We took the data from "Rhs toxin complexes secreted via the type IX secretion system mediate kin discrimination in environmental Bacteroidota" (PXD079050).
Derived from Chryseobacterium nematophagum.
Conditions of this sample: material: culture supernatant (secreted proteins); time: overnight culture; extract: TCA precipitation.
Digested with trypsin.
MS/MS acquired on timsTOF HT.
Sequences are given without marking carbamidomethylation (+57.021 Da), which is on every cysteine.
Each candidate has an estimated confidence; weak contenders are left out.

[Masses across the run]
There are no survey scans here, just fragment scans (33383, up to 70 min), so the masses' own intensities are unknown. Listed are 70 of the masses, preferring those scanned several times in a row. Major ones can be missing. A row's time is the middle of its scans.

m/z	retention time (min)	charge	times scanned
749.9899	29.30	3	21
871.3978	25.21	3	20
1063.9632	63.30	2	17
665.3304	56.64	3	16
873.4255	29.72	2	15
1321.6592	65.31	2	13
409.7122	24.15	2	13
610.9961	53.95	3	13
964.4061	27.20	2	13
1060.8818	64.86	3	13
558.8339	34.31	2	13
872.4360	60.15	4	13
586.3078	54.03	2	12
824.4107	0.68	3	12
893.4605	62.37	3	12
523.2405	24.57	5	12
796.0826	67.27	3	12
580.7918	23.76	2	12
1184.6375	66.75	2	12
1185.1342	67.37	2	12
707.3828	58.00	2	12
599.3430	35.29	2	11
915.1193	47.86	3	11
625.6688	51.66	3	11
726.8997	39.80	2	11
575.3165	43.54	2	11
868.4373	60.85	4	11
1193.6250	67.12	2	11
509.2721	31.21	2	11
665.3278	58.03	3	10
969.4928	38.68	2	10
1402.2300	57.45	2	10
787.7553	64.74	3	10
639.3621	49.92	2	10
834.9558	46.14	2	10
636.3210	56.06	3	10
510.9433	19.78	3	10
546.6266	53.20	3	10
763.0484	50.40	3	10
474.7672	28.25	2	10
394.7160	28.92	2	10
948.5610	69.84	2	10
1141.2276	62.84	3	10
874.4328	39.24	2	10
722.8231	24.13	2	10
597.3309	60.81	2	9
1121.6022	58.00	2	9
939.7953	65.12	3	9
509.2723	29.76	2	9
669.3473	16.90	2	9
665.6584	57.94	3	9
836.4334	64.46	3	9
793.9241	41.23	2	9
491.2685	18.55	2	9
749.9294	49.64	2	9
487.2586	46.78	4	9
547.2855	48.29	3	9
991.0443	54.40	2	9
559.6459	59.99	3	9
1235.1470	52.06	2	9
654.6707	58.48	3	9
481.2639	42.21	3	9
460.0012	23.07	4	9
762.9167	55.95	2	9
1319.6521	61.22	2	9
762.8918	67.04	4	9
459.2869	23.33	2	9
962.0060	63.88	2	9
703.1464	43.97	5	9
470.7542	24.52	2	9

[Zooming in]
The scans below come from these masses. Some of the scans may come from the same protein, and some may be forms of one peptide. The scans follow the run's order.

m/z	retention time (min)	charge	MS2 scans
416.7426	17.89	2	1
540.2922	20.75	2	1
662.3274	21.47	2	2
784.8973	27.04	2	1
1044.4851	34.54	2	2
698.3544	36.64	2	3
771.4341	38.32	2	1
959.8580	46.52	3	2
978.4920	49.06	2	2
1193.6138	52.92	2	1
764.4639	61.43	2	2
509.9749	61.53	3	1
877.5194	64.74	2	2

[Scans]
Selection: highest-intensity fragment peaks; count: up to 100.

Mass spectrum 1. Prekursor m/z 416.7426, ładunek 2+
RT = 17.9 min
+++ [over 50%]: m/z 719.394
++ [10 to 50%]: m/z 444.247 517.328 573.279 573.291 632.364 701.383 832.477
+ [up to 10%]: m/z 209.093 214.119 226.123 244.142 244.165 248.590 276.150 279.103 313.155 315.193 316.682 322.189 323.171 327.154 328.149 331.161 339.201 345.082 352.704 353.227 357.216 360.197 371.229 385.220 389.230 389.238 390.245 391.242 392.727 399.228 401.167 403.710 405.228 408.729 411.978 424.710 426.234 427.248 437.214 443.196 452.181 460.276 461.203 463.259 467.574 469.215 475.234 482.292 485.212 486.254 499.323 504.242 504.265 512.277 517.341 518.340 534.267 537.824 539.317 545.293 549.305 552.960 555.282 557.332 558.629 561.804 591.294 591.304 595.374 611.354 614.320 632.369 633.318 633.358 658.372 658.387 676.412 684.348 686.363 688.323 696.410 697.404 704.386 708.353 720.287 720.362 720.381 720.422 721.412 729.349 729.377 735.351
Interpreted peaks: 276.150 y(2) | 389.238 y(3) | 517.341 y(4) | 632.364 y(5) | 316.682 y(5)(2+) | 719.394 y(6) | 360.197 y(6)(2+) | 444.247 b(4) | 557.332 b(5) | 686.363 b(6) | 371.229 y(3)-H2O | 499.323 y(4)-H2O | 701.383 y(6)-H2O | 426.234 b(4)-H2O | 539.317 b(5)-H2O | 658.372 a(6) | 832.477 p | 331.161 internal-SDK | 357.216 internal-DKL | 486.254 internal-DKLE
Match: LSDKLEK (confidence 90%)

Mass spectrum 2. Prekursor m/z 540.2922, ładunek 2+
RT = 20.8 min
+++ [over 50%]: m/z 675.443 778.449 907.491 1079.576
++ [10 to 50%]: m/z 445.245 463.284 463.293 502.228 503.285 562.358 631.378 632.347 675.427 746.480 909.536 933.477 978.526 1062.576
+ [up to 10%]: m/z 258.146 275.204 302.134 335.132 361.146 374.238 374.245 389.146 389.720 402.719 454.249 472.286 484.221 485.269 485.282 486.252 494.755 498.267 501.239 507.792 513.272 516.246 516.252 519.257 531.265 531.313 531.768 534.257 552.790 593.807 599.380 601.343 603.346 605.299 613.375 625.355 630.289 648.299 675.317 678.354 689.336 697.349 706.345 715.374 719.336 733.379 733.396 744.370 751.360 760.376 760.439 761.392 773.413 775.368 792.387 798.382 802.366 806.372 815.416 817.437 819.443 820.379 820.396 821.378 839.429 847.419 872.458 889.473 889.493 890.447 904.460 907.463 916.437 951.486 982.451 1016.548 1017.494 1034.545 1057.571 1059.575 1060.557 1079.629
Interpreted peaks: 374.238 y(3) | 503.285 y(4) | 631.378 y(5) | 778.449 y(6) | 389.720 y(6)(2+) | 907.491 y(7) | 454.249 y(7)(2+) | 978.526 y(8) | 302.134 b(3) | 706.345 b(6) | 820.379 b(7) | 933.477 b(8) | 485.269 y(4)-H2O | 486.252 y(4)-NH3 | 613.375 y(5)-H2O | 760.439 y(6)-H2O | 889.473 y(7)-H2O | 890.447 y(7)-NH3 | 445.245 y(7)-H2O(2+) | 802.366 b(7)-H2O | 916.437 b(8)-NH3 | 792.387 a(7) | 531.768 p-NH3(2+) | 1079.576 p | 519.257 internal-FKEN | 534.257 internal-EFKE
Match: TAEFKENIK (confidence 99%)

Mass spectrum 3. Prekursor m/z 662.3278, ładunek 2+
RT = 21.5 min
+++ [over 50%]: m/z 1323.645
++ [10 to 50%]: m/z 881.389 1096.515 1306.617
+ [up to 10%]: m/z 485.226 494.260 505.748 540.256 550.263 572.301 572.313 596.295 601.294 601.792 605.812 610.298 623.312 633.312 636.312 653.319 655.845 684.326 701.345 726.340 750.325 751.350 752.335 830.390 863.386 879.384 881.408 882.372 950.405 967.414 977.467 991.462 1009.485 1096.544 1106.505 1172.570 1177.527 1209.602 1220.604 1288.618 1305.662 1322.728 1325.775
Interpreted peaks: 494.260 y(4) | 623.312 y(5) | 752.335 y(6) | 881.389 y(7) | 1009.485 y(8) | 1096.515 y(9) | 1209.602 y(10) | 572.301 b(5) | 701.345 b(6) | 830.390 b(7) | 977.467 b(8) | 1106.505 b(9) | 1177.527 b(10) | 863.386 y(7)-H2O | 991.462 y(8)-H2O | 540.256 y(9)-NH3(2+) | 596.295 y(10)-H2O(2+) | 684.326 b(6)-NH3 | 653.319 p-H2O(2+) | 1323.645 p
Match: NLSKEEEFEAK (confidence 99%)

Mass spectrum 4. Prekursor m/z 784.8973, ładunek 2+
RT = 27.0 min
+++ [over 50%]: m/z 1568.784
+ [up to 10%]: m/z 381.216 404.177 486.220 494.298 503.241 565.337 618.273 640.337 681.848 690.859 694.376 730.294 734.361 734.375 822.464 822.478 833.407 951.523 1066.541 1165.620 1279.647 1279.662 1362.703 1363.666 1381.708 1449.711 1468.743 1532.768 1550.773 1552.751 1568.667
Interpreted peaks: 381.216 y(3) | 494.298 y(4) | 565.337 y(5) | 694.376 y(6) | 822.478 y(7) | 951.523 y(8) | 1066.541 y(9) | 1165.620 y(10) | 1279.647 y(11) | 640.337 y(11)(2+) | 690.859 y(12)(2+) | 734.375 y(13)(2+) | 404.177 b(4) | 503.241 b(5) | 618.273 b(6) | 1362.703 y(12)-H2O | 1363.666 y(12)-NH3 | 681.848 y(12)-H2O(2+) | 1449.711 y(13)-H2O | 486.220 b(5)-NH3 | 730.294 b(7)-NH3 | 1568.784 p
Match: TSTNVDEKEALFSK (confidence 99%)

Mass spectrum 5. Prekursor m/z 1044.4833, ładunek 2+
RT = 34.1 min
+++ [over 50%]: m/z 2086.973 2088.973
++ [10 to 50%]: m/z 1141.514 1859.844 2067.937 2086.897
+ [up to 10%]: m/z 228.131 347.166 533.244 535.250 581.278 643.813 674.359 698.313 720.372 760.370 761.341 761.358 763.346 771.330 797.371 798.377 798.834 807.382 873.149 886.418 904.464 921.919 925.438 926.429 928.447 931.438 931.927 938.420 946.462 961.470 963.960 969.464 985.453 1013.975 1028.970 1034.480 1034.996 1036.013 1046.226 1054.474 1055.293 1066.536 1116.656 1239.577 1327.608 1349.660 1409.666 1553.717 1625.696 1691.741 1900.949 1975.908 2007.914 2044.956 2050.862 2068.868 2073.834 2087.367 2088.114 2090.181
Interpreted peaks: no assignments
Match: no confident match
A peptide near this m/z would explain some peaks: LNPASNYSVSEQVYSTGDR, charge 2, m/z 1043.98; its peaks: 347.166 y(3) | 535.250 y(5) | 698.313 y(6) | 925.438 y(8) | 946.462 b(9) | 1054.474 y(9) | 1141.514 y(10) | 1327.608 y(12) | 1691.741 y(15) | 1859.844 y(17)

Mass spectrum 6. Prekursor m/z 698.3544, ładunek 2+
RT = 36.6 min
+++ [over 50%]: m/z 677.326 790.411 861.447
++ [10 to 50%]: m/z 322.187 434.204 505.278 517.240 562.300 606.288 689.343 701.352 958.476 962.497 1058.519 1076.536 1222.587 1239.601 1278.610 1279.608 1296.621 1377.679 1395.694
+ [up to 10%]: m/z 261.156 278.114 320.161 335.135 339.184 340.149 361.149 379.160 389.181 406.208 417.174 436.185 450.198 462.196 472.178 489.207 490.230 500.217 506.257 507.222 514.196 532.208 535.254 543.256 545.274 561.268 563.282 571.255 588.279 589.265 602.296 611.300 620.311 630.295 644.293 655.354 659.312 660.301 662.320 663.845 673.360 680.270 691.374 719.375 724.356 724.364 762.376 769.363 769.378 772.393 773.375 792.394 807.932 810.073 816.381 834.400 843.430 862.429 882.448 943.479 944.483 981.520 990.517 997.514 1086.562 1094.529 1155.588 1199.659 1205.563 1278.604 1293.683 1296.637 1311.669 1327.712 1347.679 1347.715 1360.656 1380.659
Interpreted peaks: 261.156 y(2) | 505.278 y(4) | 562.300 y(5) | 320.161 b(3) | 434.204 b(4) | 535.254 b(5) | 606.288 b(6) | 719.375 b(7) | 545.274 y(5)-NH3 | 659.312 y(6)-NH3 | 843.430 y(8)-NH3 | 944.483 y(9)-NH3 | 611.300 y(11)-NH3(2+) | 1278.610 y(12)-NH3 | 417.174 b(4)-NH3 | 517.240 b(5)-H2O | 588.279 b(6)-H2O | 589.265 b(6)-NH3 | 406.208 a(4) | 691.374 a(7) | 689.343 p-NH3(2+) | 335.135 internal-GYN | 361.149 internal-YNT-H2O | 379.160 internal-YNT | 436.185 internal-GYNT | 450.198 internal-YNTA | 1279.608 y(12)-NH3 isotope
Match: VGYNTAINGPFNK isolated at M+1 (confidence 90%)

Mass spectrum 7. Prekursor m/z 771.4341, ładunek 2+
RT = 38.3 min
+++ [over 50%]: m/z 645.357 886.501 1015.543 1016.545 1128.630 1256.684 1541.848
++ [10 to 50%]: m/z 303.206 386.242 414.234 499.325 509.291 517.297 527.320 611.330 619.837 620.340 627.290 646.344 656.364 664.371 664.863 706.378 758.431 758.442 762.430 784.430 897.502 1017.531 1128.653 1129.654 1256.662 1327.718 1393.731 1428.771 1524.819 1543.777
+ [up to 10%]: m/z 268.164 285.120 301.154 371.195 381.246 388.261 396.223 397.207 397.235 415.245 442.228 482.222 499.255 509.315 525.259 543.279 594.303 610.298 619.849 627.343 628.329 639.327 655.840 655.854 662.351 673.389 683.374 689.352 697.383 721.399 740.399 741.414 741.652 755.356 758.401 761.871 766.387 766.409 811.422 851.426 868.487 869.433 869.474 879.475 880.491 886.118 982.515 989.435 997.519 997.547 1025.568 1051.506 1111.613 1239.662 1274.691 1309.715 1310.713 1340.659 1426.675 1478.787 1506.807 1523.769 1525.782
Interpreted peaks: 388.261 y(3) | 517.297 y(4) | 645.357 y(5) | 758.442 y(6) | 886.501 y(7) | 1015.543 y(8) | 1128.630 y(9) | 1256.684 y(10) | 1327.718 y(11) | 664.371 y(11)(2+) | 1428.771 y(12) | 414.234 b(4) | 527.320 b(5) | 656.364 b(6) | 784.430 b(7) | 897.502 b(8) | 1025.568 b(9) | 627.343 y(5)-H2O | 628.329 y(5)-NH3 | 741.414 y(6)-NH3 | 868.487 y(7)-H2O | 869.474 y(7)-NH3 | 997.519 y(8)-H2O | 1111.613 y(9)-NH3 | 1239.662 y(10)-NH3 | 619.837 y(10)-H2O(2+) | 620.340 y(10)-NH3(2+) | 1309.715 y(11)-H2O | 1310.713 y(11)-NH3 | 655.854 y(11)-NH3(2+) | 706.378 y(12)-NH3(2+) | 268.164 b(3)-H2O | 396.223 b(4)-H2O | 397.207 b(4)-NH3 | 509.315 b(5)-H2O | 639.327 b(6)-NH3 | 766.409 b(7)-H2O | 880.491 b(8)-NH3 | 386.242 a(4) | 499.325 a(5) | 762.430 p-H2O(2+) | 1541.848 p | 301.154 internal-TAQ | 371.195 internal-QIE | 442.228 internal-AQIE | 499.255 internal-QIEQ | 1016.545 y(8) isotope
Match: ITAQIEQIQEQIK (confidence 99%)

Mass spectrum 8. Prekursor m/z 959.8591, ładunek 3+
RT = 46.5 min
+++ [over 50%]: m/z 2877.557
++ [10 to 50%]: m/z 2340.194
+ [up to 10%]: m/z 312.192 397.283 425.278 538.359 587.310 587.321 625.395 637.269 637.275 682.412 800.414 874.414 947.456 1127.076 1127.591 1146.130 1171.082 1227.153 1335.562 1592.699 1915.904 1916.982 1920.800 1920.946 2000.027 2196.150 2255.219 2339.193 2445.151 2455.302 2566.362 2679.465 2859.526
Interpreted peaks: 587.310 y(5) | 2000.027 y(17) | 2196.150 y(19) | 1127.076 y(20)(2+) | 2340.194 y(21) | 1227.153 y(22)(2+) | 2566.362 y(23) | 2679.465 y(24) | 312.192 b(3) | 425.278 b(4) | 538.359 b(5) | 625.395 b(6) | 682.412 b(7) | 1146.130 b(21)(2+) | 397.283 a(4) | 2877.557 p
Match: TPLIISGPVPQGDRQEFDVLKPSIDR (confidence 90%)

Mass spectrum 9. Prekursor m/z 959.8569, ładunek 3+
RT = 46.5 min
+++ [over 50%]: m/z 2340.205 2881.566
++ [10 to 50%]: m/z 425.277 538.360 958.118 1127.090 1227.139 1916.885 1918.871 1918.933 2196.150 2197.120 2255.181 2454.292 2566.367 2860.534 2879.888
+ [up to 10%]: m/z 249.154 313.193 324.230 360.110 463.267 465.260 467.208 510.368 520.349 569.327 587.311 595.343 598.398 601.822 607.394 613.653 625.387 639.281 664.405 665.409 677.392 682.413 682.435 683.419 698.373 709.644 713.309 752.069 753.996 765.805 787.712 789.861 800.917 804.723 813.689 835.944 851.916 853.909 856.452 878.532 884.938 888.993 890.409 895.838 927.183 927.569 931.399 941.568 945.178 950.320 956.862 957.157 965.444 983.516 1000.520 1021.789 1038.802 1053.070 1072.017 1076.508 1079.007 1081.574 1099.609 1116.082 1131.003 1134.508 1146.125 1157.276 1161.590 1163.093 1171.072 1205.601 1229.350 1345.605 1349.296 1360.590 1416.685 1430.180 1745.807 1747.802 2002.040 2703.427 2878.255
The same precursor as scan 8 and at about the same time. The peaks in common include scan 8's b(7), b(21)(2+), y(5), y(19), y(20)(2+), y(21), y(22)(2+) and y(23).
Interpreted peaks: 587.311 y(5) | 927.569 y(8) | 595.343 y(10)(2+) | 1000.520 y(17)(2+) | 2196.150 y(19) | 1127.090 y(20)(2+) | 2340.205 y(21) | 1227.139 y(22)(2+) | 2566.367 y(23) | 425.277 b(4) | 538.360 b(5) | 625.387 b(6) | 682.413 b(7) | 878.532 b(9) | 1146.125 b(21)(2+) | 2703.427 b(25) | 698.373 y(6)-NH3 | 1161.590 y(21)-H2O(2+) | 520.349 b(5)-H2O | 664.405 b(7)-H2O | 835.944 b(16)-H2O(2+) | 510.368 a(5) | 324.230 internal-PLI
Match: TPLIISGPVPQGDRQEFDVLKPSIDR (confidence 90%)

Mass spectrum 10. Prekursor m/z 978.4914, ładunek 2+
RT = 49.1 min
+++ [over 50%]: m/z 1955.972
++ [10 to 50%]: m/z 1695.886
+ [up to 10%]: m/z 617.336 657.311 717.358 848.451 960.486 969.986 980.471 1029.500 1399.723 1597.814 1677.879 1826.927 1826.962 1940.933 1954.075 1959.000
Interpreted peaks: 1695.886 y(14) | 848.451 y(14)(2+) | 1826.927 y(15) | 1029.500 b(9) | 1677.879 y(14)-H2O | 969.986 p-NH3(2+) | 1955.972 p
Match: EMPTVDKDLYFVIEEK (confidence 60%); another sequence or form (confidence 40%)

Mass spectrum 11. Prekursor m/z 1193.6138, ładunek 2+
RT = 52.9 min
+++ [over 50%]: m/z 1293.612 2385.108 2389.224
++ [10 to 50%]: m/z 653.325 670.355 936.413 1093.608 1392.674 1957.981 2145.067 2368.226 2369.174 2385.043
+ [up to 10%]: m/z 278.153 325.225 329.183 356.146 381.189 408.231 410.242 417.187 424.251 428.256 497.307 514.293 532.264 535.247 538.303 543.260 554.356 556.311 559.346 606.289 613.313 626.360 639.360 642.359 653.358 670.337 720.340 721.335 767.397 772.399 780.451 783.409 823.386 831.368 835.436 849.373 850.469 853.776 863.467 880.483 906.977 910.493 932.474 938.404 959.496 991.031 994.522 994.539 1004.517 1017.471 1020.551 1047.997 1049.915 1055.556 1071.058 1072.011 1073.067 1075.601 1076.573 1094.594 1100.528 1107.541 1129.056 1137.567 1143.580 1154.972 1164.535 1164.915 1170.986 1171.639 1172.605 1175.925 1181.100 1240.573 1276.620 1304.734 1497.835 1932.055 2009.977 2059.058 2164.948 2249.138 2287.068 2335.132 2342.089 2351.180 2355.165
Interpreted peaks: 278.153 y(2) | 535.247 y(4) | 606.289 y(5) | 720.340 y(6) | 849.373 y(7) | 936.413 y(8) | 1293.612 y(11) | 1392.674 y(12) | 2145.067 y(19) | 329.183 b(3) | 428.256 b(4) | 556.311 b(5) | 670.355 b(6) | 767.397 b(7) | 880.483 b(8) | 994.539 b(9) | 1093.608 b(10) | 831.368 y(7)-H2O | 410.242 b(4)-H2O | 538.303 b(5)-H2O | 653.325 b(6)-NH3 | 863.467 b(8)-NH3 | 1075.601 b(10)-H2O | 1076.573 b(10)-NH3 | 642.359 a(6)
Match: IQSVQNPLNVPLFSENAQEMK (confidence 99%)

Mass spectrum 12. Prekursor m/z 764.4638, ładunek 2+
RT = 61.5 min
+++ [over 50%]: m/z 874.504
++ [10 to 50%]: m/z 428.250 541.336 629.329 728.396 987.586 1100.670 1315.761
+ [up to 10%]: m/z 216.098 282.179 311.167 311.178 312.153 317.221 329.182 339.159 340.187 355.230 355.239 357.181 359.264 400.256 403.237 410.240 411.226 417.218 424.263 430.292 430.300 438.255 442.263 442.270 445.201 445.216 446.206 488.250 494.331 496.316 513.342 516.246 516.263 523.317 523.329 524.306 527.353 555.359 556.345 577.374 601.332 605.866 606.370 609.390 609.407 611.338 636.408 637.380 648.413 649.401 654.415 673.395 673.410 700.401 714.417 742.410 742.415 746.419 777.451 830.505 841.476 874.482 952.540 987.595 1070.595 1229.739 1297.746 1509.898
Interpreted peaks: 359.264 y(3) | 430.300 y(4) | 577.374 y(5) | 648.413 y(6) | 777.451 y(7) | 874.504 y(8) | 987.586 y(9) | 1100.670 y(10) | 1315.761 y(12) | 428.250 b(4) | 541.336 b(5) | 654.415 b(6) | 605.866 y(11)-H2O(2+) | 1297.746 y(12)-H2O | 282.179 b(3)-H2O | 410.240 b(4)-H2O | 411.226 b(4)-NH3 | 523.329 b(5)-H2O | 524.306 b(5)-NH3 | 636.408 b(6)-H2O | 400.256 a(4) | 513.342 a(5) | 216.098 internal-SQ | 329.182 internal-LSQ | 340.187 internal-LPE | 442.263 internal-LSQI | 516.246 internal-PEAFA | 629.329 internal-PEAFAL | 606.370 y(11)-H2O(2+) isotope
Match: VLSQILPEAFALVK (confidence 99%)

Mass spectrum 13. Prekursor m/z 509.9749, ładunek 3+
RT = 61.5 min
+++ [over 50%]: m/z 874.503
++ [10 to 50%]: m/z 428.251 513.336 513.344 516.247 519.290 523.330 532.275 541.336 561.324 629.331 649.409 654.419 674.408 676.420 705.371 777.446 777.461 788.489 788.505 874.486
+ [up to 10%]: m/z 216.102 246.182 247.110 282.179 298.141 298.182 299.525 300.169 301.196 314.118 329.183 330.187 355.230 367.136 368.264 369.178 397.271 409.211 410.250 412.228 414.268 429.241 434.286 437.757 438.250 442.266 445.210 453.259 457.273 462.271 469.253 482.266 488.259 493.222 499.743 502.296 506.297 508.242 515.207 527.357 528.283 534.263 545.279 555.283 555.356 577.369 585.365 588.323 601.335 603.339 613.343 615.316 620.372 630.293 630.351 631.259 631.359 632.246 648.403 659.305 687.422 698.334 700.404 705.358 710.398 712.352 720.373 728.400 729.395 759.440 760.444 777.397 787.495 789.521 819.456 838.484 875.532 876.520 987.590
The same neutral mass as scan 12, in a different charge state and at about the same time. Shared peaks include that scan's b(4), b(5), b(6), y(5), y(6), y(7), y(8) and y(9).
Interpreted peaks: 246.182 y(2) | 577.369 y(5) | 648.403 y(6) | 777.446 y(7) | 874.503 y(8) | 437.757 y(8)(2+) | 987.590 y(9) | 410.250 y(11)(3+) | 428.251 b(4) | 541.336 b(5) | 654.419 b(6) | 759.440 y(7)-H2O | 429.241 y(8)-NH3(2+) | 282.179 b(3)-H2O | 523.330 b(5)-H2O | 513.344 a(5) | 298.141 internal-PEA | 329.183 internal-LSQ | 442.266 internal-LSQI | 445.210 internal-PEAF | 516.247 internal-PEAFA | 629.331 internal-PEAFAL
Match: VLSQILPEAFALVK (confidence 99%)

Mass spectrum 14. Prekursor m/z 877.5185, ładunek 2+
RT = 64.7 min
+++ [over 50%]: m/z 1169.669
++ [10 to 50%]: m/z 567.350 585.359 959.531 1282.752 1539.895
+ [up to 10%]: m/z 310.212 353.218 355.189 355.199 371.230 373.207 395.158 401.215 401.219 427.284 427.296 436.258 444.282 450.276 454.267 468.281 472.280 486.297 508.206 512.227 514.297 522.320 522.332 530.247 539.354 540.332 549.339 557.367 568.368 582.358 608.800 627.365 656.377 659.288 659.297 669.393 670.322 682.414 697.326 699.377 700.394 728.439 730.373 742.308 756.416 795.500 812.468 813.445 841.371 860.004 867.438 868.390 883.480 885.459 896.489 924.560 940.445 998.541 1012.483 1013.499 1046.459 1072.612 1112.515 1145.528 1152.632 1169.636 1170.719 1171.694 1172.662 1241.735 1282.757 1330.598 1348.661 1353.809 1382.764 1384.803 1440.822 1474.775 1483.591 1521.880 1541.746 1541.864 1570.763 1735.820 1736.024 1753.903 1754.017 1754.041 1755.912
Interpreted peaks: 401.215 y(3) | 514.297 y(4) | 699.377 y(6) | 812.468 y(7) | 959.531 y(8) | 1072.612 y(9) | 1169.669 y(10) | 1282.752 y(11) | 1440.822 y(13) | 1539.895 y(14) | 371.230 b(4) | 472.280 b(5) | 585.359 b(6) | 682.414 b(7) | 795.500 b(8) | 1353.809 b(13) | 1152.632 y(10)-NH3 | 1521.880 y(14)-H2O | 353.218 b(4)-H2O | 454.267 b(5)-H2O | 567.350 b(6)-H2O | 924.560 b(9)-H2O | 444.282 a(5) | 557.367 a(6) | 1754.017 p | 656.377 internal-PIFLNA
Match: TLVGTLPIFLNALPER (confidence 99%)

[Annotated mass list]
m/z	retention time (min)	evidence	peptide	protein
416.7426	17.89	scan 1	LSDKLEK	Uncharacterized protein (A0A3M7LA95)
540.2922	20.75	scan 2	TAEFKENIK	secA
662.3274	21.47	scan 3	NLSKEEEFEAK	secA
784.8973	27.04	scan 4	TSTNVDEKEALFSK	secA
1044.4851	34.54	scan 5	unknown	-
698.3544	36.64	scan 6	VGYNTAINGPFNK isolated at M+1	DUF1573 domain-containing protein (A0A3M7LBB2)
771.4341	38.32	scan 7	ITAQIEQIQEQIK	secA
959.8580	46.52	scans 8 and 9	TPLIISGPVPQGDRQEFDVLKPSIDR	secA
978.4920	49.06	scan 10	EMPTVDKDLYFVIEEK (uncertain)	secA, if the peptide is right
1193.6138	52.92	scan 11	IQSVQNPLNVPLFSENAQEMK	Uncharacterized protein (A0A3M7LA95)
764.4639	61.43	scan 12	VLSQILPEAFALVK	secA
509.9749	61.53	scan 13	VLSQILPEAFALVK	secA
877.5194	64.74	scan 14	TLVGTLPIFLNALPER	secA

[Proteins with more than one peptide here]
- Scans 1 and 11: 2 peptides of Uncharacterized protein (D1632_13040, A0A3M7LA95). These scans cover residues 73-93 and 217-223 of its 283 residues.
- Scans 2, 3, 4, 7, 8, 9, 12, 13 and 14: 7 peptides of Protein translocase subunit SecA (secA, A0A3M7TCD5). These scans cover residues 49-57, 63-89, 104-117, 200-215, 313-338 and 465-475 of its 1024 residues. Scan 10 may belong here too.